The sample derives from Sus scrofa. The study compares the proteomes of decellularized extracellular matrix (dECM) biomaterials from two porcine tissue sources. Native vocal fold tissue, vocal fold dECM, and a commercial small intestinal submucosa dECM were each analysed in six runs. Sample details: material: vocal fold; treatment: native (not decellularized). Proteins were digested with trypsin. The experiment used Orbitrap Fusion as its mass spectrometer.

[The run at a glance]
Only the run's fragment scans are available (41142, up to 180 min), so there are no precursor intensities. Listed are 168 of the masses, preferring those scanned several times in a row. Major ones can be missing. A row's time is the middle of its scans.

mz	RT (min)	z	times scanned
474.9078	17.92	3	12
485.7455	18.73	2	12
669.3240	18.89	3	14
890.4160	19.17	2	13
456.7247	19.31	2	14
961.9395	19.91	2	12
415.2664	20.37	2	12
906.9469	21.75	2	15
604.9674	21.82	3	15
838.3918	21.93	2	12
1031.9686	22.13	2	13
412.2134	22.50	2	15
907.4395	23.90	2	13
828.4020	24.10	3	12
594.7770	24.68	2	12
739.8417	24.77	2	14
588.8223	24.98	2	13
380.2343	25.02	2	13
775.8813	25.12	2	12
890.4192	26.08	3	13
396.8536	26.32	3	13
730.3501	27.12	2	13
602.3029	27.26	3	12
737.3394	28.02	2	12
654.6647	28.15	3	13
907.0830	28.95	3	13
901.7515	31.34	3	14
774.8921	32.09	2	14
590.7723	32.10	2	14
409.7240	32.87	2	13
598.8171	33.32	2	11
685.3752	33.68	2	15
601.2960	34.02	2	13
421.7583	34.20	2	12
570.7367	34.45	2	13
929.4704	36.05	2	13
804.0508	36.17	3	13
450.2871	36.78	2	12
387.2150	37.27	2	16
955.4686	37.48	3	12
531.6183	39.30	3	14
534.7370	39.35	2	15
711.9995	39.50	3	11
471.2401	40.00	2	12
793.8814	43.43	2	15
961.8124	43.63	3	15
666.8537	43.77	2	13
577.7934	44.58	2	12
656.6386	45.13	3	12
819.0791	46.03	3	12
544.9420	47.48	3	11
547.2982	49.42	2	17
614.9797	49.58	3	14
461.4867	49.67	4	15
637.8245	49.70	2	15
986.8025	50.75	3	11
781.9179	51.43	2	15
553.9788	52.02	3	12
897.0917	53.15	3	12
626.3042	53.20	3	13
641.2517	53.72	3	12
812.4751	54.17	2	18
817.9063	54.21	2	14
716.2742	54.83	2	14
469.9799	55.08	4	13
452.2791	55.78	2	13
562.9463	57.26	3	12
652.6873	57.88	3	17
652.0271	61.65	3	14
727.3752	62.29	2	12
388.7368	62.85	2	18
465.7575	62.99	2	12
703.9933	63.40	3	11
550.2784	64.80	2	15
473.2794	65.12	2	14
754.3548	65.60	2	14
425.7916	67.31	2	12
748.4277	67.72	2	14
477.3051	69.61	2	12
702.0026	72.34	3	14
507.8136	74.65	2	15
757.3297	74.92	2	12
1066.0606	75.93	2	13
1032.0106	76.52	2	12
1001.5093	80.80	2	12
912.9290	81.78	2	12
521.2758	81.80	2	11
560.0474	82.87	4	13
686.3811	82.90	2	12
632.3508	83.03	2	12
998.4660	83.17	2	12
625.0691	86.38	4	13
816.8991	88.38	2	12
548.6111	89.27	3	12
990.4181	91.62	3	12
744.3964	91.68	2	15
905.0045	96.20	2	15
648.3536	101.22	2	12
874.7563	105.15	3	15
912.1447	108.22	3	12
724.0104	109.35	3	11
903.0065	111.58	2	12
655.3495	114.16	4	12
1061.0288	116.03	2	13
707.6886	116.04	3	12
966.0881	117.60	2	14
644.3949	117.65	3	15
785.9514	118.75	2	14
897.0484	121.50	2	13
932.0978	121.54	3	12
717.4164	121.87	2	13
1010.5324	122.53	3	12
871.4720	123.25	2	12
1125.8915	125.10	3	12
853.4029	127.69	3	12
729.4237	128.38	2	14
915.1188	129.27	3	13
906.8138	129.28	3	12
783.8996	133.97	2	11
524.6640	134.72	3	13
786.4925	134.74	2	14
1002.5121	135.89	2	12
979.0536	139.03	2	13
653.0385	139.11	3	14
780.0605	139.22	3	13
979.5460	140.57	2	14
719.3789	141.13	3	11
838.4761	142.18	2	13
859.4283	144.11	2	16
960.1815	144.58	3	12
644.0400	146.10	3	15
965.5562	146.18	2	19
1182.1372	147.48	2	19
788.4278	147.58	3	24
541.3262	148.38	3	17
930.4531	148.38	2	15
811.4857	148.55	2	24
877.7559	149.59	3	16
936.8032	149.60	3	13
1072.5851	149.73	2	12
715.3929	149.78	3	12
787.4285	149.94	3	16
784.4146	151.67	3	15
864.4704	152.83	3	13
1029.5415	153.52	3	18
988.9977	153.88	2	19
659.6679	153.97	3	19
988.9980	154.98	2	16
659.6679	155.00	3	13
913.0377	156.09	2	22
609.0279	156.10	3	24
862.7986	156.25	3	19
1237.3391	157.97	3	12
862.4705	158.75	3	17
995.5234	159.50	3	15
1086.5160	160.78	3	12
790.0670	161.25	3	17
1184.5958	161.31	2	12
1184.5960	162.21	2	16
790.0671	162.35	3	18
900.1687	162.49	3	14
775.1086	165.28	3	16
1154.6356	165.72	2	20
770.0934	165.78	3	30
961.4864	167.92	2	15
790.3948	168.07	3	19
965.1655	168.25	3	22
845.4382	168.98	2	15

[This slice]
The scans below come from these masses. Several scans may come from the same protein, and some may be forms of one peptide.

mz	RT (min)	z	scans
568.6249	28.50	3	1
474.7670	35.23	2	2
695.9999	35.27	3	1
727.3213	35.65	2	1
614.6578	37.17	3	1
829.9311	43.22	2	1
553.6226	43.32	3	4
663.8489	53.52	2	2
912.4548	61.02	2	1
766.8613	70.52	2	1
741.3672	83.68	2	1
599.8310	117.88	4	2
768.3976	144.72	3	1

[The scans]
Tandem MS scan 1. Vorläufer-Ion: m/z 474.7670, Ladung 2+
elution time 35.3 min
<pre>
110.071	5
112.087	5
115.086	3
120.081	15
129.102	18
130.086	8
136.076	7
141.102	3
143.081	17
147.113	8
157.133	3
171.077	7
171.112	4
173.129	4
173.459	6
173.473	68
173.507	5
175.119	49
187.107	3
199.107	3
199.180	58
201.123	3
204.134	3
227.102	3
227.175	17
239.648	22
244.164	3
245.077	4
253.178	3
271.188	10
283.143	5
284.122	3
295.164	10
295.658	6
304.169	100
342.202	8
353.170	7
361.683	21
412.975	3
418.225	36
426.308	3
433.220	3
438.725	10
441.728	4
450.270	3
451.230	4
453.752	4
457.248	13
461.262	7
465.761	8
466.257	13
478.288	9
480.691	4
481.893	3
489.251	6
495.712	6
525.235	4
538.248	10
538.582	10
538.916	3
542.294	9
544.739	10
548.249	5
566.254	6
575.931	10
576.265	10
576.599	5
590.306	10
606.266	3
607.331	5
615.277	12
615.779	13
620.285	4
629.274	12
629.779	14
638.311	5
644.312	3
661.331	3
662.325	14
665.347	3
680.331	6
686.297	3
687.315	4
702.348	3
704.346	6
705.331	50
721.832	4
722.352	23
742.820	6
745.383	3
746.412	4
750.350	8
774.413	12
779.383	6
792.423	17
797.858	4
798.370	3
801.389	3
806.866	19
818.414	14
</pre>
Sequences that fit:
* LLDEFRR (99%)
From: Serpin domain-containing protein (LOC106504545, F1SCC9)
What each peak is: 304.169 y4++, 199.180 a2, 705.331 y5-NH3, 175.119 y1, 418.225 y6++, 722.352 y5, 361.683 y5++, 227.175 b2, 120.081 imm(F), 818.414 y6-NH3, 466.257 precursor-NH3++, 774.413 b6, 295.164 y4-H2O++, 590.306 y4-NH3, 478.288 y3, 465.761 precursor-H2O++, 342.202 b3, 461.262 y3-NH3, 353.170 y5-NH3++, 704.346 y5-H2O, 295.658 y4-NH3++, 607.331 y4, 548.249 int. DEFR, 112.087 imm(R-NH3), 245.077 int. DE, 433.220 int. EFR

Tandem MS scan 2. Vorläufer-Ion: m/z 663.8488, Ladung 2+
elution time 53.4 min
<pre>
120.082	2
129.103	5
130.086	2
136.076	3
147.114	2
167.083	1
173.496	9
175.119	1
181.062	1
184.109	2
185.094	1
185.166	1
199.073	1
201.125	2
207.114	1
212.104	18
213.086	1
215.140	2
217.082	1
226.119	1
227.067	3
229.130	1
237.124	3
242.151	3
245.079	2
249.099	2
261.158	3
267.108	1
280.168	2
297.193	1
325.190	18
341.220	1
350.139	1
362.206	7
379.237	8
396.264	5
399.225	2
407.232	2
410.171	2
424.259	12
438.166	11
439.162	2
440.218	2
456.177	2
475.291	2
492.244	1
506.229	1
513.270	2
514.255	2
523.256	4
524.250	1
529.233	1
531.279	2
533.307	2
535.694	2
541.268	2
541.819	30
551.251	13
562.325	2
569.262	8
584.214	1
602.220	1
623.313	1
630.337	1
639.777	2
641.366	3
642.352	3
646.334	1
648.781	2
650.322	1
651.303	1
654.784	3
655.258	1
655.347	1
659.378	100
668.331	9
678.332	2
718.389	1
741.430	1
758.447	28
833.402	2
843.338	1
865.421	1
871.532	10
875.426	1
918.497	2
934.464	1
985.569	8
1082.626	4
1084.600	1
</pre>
Sequences that fit:
* EDPNLVPSITNK (99%)
From: Cytochrome c oxidase subunit 5B, mitochondrial (COX5B, Q5S3G4)
What each peak is: 659.378 y6, 541.819 y10++, 758.447 y7, 325.190 int. PNL, 212.104 int. PN, 551.251 b5-H2O, 424.259 int. PNLV, 438.166 b4-H2O, 871.532 y8, 668.331 b6, 569.262 b5, 985.569 y9, 362.206 y3, 129.103 y1-H2O, 1082.626 y10, 642.352 y6-NH3, 641.366 y6-H2O, 261.158 y2, 227.067 b2-H2O, 456.177 b4, 147.114 y1, 513.270 int. PSITN, 562.325 y5, 245.079 b2, 541.268 a5, 201.125 int. SI, 215.140 int. IT, 533.307 y10-NH3++, 184.109 int. PN-CO, 440.218 int. DPNL, 130.086 y1-NH3, 475.291 y4, 399.225 int. PSIT, 650.322 b6-H2O, 217.082 a2, 185.094 int. PS, 651.303 b6-NH3, 655.347 precursor-NH3++, 167.083 int. PS-H2O

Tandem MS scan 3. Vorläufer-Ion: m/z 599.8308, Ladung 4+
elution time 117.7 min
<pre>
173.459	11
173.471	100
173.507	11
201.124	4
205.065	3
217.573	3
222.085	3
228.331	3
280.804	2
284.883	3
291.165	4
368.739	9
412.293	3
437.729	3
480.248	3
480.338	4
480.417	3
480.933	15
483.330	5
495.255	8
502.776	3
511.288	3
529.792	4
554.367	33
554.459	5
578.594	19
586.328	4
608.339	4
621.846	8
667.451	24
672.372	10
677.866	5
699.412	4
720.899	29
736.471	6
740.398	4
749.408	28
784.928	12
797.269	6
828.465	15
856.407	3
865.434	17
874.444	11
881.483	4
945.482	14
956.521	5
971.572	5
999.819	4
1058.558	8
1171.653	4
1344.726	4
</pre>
Sequences that fit:
* KGLIAAIC[Carboxymethyl]AGPTALLAHEIGFGSK (99%)
From: Parkinson disease protein 7 homolog (PARK7, Q0R678)
What each peak is: 554.367 b6, 720.899 y14++, 749.408 y15++, 667.451 b7, 865.434 y17++, 828.465 b8, 480.933 y14+++, 945.482 y9, 784.928 y16++, 874.444 y8, 672.372 y13++, 1058.558 y10, 495.255 y5, 621.846 y12++, 483.330 b5, 956.521 b10, 586.328 y11++, 1171.653 y11, 291.165 y3, 740.398 y15-H2O++, 608.339 y6, 412.293 b4, 437.729 y8++

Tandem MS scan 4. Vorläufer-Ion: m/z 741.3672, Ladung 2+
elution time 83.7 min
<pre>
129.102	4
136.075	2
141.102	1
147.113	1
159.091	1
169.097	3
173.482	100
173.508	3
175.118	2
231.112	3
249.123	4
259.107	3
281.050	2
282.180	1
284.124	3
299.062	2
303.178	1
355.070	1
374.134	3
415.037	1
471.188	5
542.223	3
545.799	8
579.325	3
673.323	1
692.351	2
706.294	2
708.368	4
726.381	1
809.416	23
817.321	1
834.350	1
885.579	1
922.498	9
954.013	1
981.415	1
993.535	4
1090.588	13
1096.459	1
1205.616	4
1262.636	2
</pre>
Sequences that fit:
* EFDPAITEYIQR (99%)
From: Fructose-1,6-bisphosphatase 1 (FBP1, P00636)
What each peak is: 809.416 y6, 1090.588 y9, 922.498 y7, 545.799 y9++, 471.188 b4-H2O, 1205.616 y10, 993.535 y8, 249.123 a2, 708.368 y5, 542.223 b5-H2O, 374.134 b3-H2O, 284.124 int. DPA, 579.325 y4, 259.107 b2-H2O, 175.118 y1, 136.075 imm(Y), 673.323 b6, 282.180 int. PAI, 303.178 y2

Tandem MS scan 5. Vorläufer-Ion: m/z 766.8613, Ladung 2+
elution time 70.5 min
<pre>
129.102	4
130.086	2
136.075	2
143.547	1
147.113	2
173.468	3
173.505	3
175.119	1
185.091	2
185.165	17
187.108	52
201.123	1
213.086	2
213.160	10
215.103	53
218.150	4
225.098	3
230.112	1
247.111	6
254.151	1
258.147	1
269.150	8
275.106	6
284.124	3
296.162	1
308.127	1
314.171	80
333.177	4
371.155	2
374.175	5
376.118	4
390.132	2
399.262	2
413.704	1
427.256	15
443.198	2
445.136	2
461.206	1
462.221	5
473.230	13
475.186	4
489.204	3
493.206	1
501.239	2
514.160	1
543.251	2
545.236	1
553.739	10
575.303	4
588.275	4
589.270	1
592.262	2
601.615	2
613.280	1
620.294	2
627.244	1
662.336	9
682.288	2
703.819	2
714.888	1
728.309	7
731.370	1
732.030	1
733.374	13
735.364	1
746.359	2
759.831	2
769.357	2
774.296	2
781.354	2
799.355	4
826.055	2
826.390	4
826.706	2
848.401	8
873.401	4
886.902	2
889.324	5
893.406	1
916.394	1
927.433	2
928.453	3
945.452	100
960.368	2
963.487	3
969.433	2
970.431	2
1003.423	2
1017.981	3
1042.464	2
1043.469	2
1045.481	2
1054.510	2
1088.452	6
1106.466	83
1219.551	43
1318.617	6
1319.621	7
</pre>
Sequences that fit:
* DVVIC[Carboxymethyl]PDASLEDAK (99%)
From: Parkinson disease protein 7 homolog (PARK7, Q0R678)
What each peak is: 945.452 y9, 1106.466 y10, 314.171 b3, 215.103 b2, 187.108 a2, 1219.551 y11, 185.165 int. VI-CO, 427.256 b4, 733.374 y7, 473.230 y9++, 213.160 int. VI, 553.739 y10++, 662.336 y6, 848.401 y8, 1319.621 y12 13C, 1318.617 y12, 1088.452 y10-H2O, 247.111 int. IC[Carboxymethyl]-CO, 275.106 int. IC[Carboxymethyl], 462.221 y4, 374.175 int. VIC[Carboxymethyl], 129.102 y1-H2O, 218.150 y2, 588.275 b5, 575.303 y5, 333.177 y3, 284.124 int. PDA, 147.113 y1, 927.433 y9-H2O, 371.155 int. PDAS, 445.136 int. C[Carboxymethyl]PDA, 213.086 int. PD, 130.086 y1-NH3, 399.262 a4, 185.091 int. PD-CO, 296.162 b3-H2O, 613.280 int. PDASLE, 201.123 y2-NH3

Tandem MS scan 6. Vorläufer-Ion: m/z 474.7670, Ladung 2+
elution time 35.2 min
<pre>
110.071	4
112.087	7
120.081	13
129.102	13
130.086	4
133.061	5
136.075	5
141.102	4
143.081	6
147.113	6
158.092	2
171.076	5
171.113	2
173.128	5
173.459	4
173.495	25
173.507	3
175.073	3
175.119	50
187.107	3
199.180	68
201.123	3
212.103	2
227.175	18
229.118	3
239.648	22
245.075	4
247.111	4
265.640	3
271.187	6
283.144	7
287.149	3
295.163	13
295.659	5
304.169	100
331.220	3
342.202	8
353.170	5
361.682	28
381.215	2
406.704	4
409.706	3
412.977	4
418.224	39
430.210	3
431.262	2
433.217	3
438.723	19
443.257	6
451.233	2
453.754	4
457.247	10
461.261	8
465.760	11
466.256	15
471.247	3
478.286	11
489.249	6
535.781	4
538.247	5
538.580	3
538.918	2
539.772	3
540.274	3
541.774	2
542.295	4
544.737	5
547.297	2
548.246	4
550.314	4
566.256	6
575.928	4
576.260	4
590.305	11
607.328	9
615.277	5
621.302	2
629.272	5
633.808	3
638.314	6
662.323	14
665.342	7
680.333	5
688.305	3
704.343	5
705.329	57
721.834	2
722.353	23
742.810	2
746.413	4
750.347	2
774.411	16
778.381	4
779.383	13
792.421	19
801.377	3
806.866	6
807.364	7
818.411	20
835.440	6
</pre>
The same precursor as scan 1 and at about the same time. The peaks in common include that scan's b6, y1, y3, y4, y4++, y5, y5++ and y6++.
Sequences that fit:
* LLDEFRR (99%)
From: Serpin domain-containing protein (LOC106504545, F1SCC9)
What each peak is: 304.169 y4++, 199.180 a2, 705.329 y5-NH3, 175.119 y1, 418.224 y6++, 361.682 y5++, 722.353 y5, 818.411 y6-NH3, 227.175 b2, 774.411 b6, 466.256 precursor-NH3++, 120.081 imm(F), 295.163 y4-H2O++, 590.305 y4-NH3, 478.286 y3, 465.760 precursor-H2O++, 607.328 y4, 461.261 y3-NH3, 342.202 b3, 112.087 imm(R-NH3), 835.440 y6, 295.659 y4-NH3++, 353.170 y5-NH3++, 704.343 y5-H2O, 746.413 a6, 548.246 int. DEFR, 245.075 int. DE, 471.247 b4, 433.217 int. EFR, 409.706 y6-NH3++, 229.118 int. LD, 201.123 int. LD-CO, 331.220 y2, 158.092 y1-NH3

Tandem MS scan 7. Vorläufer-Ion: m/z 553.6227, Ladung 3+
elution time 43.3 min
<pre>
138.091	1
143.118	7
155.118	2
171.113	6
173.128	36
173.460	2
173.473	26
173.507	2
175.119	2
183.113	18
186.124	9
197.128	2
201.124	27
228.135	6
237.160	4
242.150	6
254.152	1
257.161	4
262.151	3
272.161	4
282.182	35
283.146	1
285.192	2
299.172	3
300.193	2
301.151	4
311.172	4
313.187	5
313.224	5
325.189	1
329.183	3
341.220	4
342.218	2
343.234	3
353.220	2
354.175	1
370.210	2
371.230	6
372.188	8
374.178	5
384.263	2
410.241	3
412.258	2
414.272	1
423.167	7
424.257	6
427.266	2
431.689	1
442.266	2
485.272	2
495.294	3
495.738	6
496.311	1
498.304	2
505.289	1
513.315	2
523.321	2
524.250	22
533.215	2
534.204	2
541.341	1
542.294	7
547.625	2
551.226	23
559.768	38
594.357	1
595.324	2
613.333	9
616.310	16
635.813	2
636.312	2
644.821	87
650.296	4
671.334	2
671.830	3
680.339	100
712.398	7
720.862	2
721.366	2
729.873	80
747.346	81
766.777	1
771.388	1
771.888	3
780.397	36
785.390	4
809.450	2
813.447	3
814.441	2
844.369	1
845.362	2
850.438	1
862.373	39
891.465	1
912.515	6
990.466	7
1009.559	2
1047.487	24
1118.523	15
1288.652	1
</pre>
Sequences that fit:
* VTVAGLAGKDPVQC[Carboxymethyl]SR (99%)
From: Parkinson disease protein 7 homolog (PARK7, Q0R678)
What each peak is: 680.339 y13++, 644.821 y12++, 747.346 y6, 729.873 y14++, 862.373 y7, 559.768 y10++, 780.397 y15++, 173.128 a2, 282.182 b3-H2O, 201.124 b2, 1047.487 y9, 551.226 y4, 524.250 y9++, 183.113 b2-H2O, 616.310 y11++, 1118.523 y10, 186.124 int. GK, 372.188 int. AGKD, 143.118 int. VA-CO, 423.167 y3, 990.466 y8, 171.113 int. VA, 912.515 b10, 242.150 int. AGL, 371.230 b4, 228.135 int. VQ, 495.738 y8++, 313.187 int. AGLA, 374.178 y6++, 301.151 int. GKD, 272.161 int. TVA, 257.161 int. AGK, 650.296 y5, 341.220 int. VAGL, 343.234 a4, 671.830 y13-NH3++, 771.888 y15-NH3++, 410.241 b5-H2O, 262.151 y2, 329.183 int. TVAG, 299.172 int. GLAG, 533.215 y4-H2O, 300.193 b3, 721.366 y14-NH3++, 197.128 int. PV, 671.334 y13-H2O++, 523.321 b6-H2O, 636.312 y12-NH3++, 547.625 precursor-H2O+++, 534.204 y4-NH3, 635.813 y12-H2O++, 720.862 y14-H2O++, 353.220 b4-H2O, 175.119 y1, 254.152 int. TVA-H2O, 771.388 y15-H2O++, 541.341 b6, 325.189 int. PVQ, 431.689 y7++, 844.369 y7-H2O, 594.357 b7-H2O, 505.289 b11++

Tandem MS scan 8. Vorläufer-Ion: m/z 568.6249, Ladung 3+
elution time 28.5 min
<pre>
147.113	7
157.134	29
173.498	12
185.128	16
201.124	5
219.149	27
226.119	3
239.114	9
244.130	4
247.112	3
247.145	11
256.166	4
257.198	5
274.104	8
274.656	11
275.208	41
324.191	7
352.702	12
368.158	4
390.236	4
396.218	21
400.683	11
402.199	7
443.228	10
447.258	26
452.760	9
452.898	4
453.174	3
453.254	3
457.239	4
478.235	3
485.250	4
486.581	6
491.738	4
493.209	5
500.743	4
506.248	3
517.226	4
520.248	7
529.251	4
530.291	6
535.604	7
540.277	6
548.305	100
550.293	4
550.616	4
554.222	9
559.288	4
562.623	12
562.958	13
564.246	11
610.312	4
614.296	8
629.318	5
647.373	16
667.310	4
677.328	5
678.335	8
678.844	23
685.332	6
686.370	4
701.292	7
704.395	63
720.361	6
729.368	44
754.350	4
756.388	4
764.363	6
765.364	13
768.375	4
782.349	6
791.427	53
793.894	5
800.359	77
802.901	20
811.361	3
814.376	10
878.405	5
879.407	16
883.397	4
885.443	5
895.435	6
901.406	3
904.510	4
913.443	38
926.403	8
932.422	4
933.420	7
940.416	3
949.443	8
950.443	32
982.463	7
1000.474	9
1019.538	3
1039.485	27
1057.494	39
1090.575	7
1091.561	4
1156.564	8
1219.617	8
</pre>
Sequences that fit:
* VFTHEADLSGVTGDKK (99%)
From: Serpin domain-containing protein (LOC106504545, F1SCC9)
What each peak is: 548.305 y5, 800.359 b7, 704.395 y7, 791.427 y8, 729.368 y14++, 275.208 y2, 1057.494 b10, 913.443 b8, 1039.485 b10-H2O, 219.149 a2, 447.258 y4, 678.844 y13++, 396.218 y8++, 802.901 y15++, 647.373 y6, 562.958 precursor-H2O+++ 13C, 352.702 y7++, 562.623 precursor-H2O+++, 247.145 b2, 274.656 y5++, 400.683 b7++, 1000.474 b9, 239.114 int. TH, 452.760 y9++, 614.296 b5, 1219.617 y12, 1156.564 b11, 274.104 int. TGD, 1090.575 y11, 520.248 b10-H2O++, 324.191 y6++, 147.113 y1, 402.199 int. TGDK, 982.463 b9-H2O, 535.604 y15+++, 530.291 y5-H2O, 782.349 b7-H2O, 685.332 b6, 486.581 y14+++, 895.435 b8-H2O, 720.361 y14-H2O++, 885.443 a8, 793.894 y15-H2O++, 257.198 y2-H2O, 201.124 int. LS, 610.312 y12++, 529.251 b10++, 500.743 b9++, 904.510 y9, 491.738 b9-H2O++, 485.250 b4, 244.130 int. DK, 390.236 y3, 452.898 y13+++, 368.158 int. THE, 1019.538 y10, 453.174 int. HEAD

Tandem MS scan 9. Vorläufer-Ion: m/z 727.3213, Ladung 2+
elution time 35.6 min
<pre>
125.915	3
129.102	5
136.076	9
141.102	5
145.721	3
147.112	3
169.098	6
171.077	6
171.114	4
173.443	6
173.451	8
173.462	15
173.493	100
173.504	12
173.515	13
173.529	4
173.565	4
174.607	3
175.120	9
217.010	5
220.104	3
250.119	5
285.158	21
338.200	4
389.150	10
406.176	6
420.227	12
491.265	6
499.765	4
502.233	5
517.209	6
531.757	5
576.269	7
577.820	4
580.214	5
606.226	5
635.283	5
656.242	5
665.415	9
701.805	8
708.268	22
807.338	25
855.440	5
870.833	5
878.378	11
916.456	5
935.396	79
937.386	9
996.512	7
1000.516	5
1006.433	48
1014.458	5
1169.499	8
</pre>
Sequences that fit:
* LGNYAGAVQDC[Carboxymethyl]ER (99%)
From: Small glutamine-rich tetratricopeptide repeat-containing protein alpha (SGTA, A0A5G2QXK3)
What each peak is: 935.396 y8, 1006.433 y9, 807.338 y6, 708.268 y5, 285.158 b3, 878.378 y7, 136.076 imm(Y), 175.120 y1, 1169.499 y10, 406.176 int. GNYA, 580.214 y4, 502.233 b5-NH3, 171.114 b2

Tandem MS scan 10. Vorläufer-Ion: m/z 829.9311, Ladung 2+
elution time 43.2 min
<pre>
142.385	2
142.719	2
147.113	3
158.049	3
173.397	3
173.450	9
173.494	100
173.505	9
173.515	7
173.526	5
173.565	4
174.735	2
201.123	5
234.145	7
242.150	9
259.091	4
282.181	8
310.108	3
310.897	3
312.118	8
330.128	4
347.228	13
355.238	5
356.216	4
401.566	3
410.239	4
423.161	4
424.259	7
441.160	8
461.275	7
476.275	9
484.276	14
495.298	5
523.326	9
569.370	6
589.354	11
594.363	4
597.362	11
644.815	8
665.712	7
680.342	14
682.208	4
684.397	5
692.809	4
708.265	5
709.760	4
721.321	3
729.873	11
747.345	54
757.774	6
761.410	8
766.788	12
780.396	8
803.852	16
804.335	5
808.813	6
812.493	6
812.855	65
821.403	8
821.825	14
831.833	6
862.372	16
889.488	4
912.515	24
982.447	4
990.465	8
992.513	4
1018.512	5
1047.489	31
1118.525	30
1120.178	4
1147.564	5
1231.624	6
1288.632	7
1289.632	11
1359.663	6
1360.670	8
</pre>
The same neutral mass as scan 7, in a different charge state and at about the same time. Shared peaks include that scan's y7, y8, y9, y10, y12++, y13++, y14++ and y15++.
Sequences that fit:
* VTVAGLAGKDPVQC[Carboxymethyl]SR (99%)
From: Parkinson disease protein 7 homolog (PARK7, Q0R678)
What each peak is: 747.345 y6, 1047.489 y9, 1118.525 y10, 912.515 b10, 862.372 y7, 680.342 y13++, 1289.632 y12 13C, 729.873 y14++, 523.326 b6-H2O, 242.150 int. AGL, 780.396 y15++, 990.465 y8, 282.181 b3-H2O, 644.815 y12++, 1360.670 y13 13C, 1288.632 y12, 1359.663 y13, 201.123 b2, 423.161 y3, 410.239 b5-H2O, 594.363 b7-H2O

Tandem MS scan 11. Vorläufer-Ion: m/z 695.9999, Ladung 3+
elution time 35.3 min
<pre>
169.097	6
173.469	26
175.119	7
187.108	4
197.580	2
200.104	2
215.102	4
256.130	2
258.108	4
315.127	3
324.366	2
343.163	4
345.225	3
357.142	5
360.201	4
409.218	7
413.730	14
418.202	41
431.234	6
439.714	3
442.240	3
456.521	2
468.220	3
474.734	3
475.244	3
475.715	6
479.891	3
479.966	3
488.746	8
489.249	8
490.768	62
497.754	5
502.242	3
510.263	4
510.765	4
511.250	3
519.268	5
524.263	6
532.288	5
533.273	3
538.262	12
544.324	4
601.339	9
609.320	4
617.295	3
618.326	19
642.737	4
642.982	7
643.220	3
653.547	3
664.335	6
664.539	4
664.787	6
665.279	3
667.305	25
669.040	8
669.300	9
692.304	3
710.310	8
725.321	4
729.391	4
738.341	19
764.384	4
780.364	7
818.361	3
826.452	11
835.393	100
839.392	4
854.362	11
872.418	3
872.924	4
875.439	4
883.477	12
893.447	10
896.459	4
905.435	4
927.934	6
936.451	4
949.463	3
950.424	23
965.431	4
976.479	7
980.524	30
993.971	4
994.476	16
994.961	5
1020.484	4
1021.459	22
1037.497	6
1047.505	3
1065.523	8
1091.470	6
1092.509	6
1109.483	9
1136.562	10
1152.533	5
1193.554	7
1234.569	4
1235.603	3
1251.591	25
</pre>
Sequences that fit:
* VDQALHTQTAADPAEEYAR (99%)
From: Thimet oligopeptidase (THOP1, P47788)
What each peak is: 835.393 y7, 418.202 y7++, 1251.591 b12, 667.305 y5, 950.424 y8, 1021.459 y9, 738.341 y6, 538.262 y4, 1136.562 b11, 893.447 b8, 1065.523 b10, 489.249 b9-H2O++ 13C, 488.746 b9-H2O++, 409.218 y3, 175.119 y1, 780.364 y14++, 976.479 b9-H2O, 1193.554 y11, 169.097 int. PA, 664.335 b6, 927.934 y17-NH3++, 524.263 b10-H2O++, 475.715 y8++, 1092.509 y10, 497.754 b9++, 343.163 b3, 1234.569 b12-NH3, 187.108 a2, 215.102 b2, 839.392 b16++, 872.924 y16++ 13C, 936.451 y17++, 993.971 y18++, 875.439 b8-H2O, 258.108 int. AAD, 510.263 b5-NH3, 1047.505 b10-H2O, 533.273 b10++, 818.361 y7-NH3, 872.418 y16++, 617.295 b12-H2O++, 315.127 int. DQA, 468.220 int. HTQT, 200.104 int. QA

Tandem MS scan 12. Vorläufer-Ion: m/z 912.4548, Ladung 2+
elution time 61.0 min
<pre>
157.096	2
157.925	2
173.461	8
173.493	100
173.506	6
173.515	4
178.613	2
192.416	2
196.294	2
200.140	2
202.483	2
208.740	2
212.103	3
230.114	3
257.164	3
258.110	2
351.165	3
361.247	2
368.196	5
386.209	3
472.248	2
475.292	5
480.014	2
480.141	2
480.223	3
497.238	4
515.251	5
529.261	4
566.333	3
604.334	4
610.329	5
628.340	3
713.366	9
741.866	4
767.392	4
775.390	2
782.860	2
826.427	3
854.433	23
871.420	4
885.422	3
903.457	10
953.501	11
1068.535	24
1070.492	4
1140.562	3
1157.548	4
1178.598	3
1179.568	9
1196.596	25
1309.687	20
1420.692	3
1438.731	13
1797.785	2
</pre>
Sequences that fit:
* VGTQELQDVSYENTLK (99%)
From: Thimet oligopeptidase (THOP1, P47788)
What each peak is: 1196.596 y10, 1068.535 y9, 854.433 y7, 1309.687 y11, 1438.731 y12, 953.501 y8, 903.457 precursor-H2O++, 1179.568 y10-NH3, 475.292 y4, 515.251 b5, 610.329 b6-H2O, 368.196 b4-H2O, 604.334 y5, 871.420 b8, 497.238 b5-H2O, 767.392 y6, 386.209 b4, 628.340 b6, 1420.692 y12-H2O, 230.114 int. TQ, 1178.598 y10-H2O, 775.390 y13-NH3++, 472.248 int. TQEL, 258.110 int. QE, 361.247 y3, 157.096 b2

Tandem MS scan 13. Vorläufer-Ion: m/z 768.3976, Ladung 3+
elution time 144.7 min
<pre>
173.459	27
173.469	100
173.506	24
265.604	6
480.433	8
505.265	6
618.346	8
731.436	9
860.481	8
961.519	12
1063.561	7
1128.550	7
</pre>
Sequences that fit:
* WDLSAQQIGELTTELIEQTK (90%)
From: Thimet oligopeptidase (THOP1, P47788)
What each peak is: 961.519 y8, 731.436 y6, 618.346 y5, 860.481 y7, 1128.550 b10, 505.265 y4

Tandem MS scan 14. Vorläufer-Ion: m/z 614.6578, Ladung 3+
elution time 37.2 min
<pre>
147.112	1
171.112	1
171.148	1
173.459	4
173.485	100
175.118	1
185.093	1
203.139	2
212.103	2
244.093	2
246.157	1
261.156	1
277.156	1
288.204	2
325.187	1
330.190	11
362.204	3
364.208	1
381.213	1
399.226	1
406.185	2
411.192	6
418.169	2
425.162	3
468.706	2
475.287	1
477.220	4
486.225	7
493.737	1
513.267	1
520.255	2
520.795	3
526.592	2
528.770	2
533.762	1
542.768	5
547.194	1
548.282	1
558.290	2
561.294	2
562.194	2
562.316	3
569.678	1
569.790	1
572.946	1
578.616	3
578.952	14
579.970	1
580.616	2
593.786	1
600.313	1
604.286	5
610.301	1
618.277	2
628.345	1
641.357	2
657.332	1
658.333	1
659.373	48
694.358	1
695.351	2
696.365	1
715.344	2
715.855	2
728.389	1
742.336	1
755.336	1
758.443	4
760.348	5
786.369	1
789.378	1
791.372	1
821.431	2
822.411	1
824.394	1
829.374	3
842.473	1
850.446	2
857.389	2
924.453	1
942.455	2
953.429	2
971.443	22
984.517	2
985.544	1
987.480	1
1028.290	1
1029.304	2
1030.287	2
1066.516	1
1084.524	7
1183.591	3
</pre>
Against scan 2, the neutral mass is about 515.27 Da heavier. Recurring here: that scan's y1, y2, y3, y4, y5, y6 and y7. Moved by the same mass: that scan's b2 to 760.348 (b8 here), b4 to 971.443 (b10 here), b5 to 1084.524 (b11 here), b6 to 1183.591 (b12 here).
Sequences that fit:
* AASGTKEDPNLVPSITNK (99%)
From: Cytochrome c oxidase subunit 5B, mitochondrial (COX5B, Q5S3G4)
What each peak is: 659.373 y6, 971.443 b10, 330.190 y6++, 1084.524 b11, 486.225 b10++, 760.348 b8, 542.768 b11++, 758.443 y7, 477.220 b10-H2O++, 362.204 y3, 1183.591 b12, 562.316 y5, 850.446 y16++, 953.429 b10-H2O, 641.357 y6-H2O, 212.103 b3-H2O, 147.112 y1, 533.762 b11-H2O++, 261.156 y2, 513.267 int. PSITN, 1066.516 b11-H2O, 475.287 y4, 325.187 int. PNL, 742.336 b8-H2O, 399.226 int. PSIT

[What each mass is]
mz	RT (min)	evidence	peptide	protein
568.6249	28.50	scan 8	VFTHEADLSGVTGDKK	Serpin domain-containing protein (F1SCC9)
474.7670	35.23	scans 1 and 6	LLDEFRR	Serpin domain-containing protein (F1SCC9)
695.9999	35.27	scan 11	VDQALHTQTAADPAEEYAR	THOP1
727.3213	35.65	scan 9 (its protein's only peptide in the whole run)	LGNYAGAVQDC[Carboxymethyl]ER	SGTA (rests on one peptide)
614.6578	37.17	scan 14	AASGTKEDPNLVPSITNK	COX5B
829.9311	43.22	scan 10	VTVAGLAGKDPVQC[Carboxymethyl]SR	PARK7
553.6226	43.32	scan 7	VTVAGLAGKDPVQC[Carboxymethyl]SR	PARK7
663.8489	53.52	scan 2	EDPNLVPSITNK	COX5B
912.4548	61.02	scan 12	VGTQELQDVSYENTLK	THOP1
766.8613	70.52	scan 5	DVVIC[Carboxymethyl]PDASLEDAK	PARK7
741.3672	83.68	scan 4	EFDPAITEYIQR	FBP1
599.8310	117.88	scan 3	KGLIAAIC[Carboxymethyl]AGPTALLAHEIGFGSK	PARK7
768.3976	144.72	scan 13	WDLSAQQIGELTTELIEQTK	THOP1

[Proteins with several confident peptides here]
- Scans 1, 6 and 8: 2 peptides of Serpin domain-containing protein (LOC106504545, F1SCC9). These scans cover residues 68-74 and 255-270 of its 339 residues.
- Scans 2 and 14: 2 peptides of Cytochrome c oxidase subunit 5B, mitochondrial (COX5B, Q5S3G4). These scans cover residues 69-86 of its 129 residues.
- Scans 3, 5, 7 and 10: 3 peptides of Parkinson disease protein 7 homolog (PARK7, Q0R678). These scans cover residues 33-62 and 99-122 of its 189 residues.
- Scans 11, 12 and 13: 3 peptides of Thimet oligopeptidase (THOP1, P47788). These scans cover residues 26-45, 51-66 and 560-578 of its 687 residues.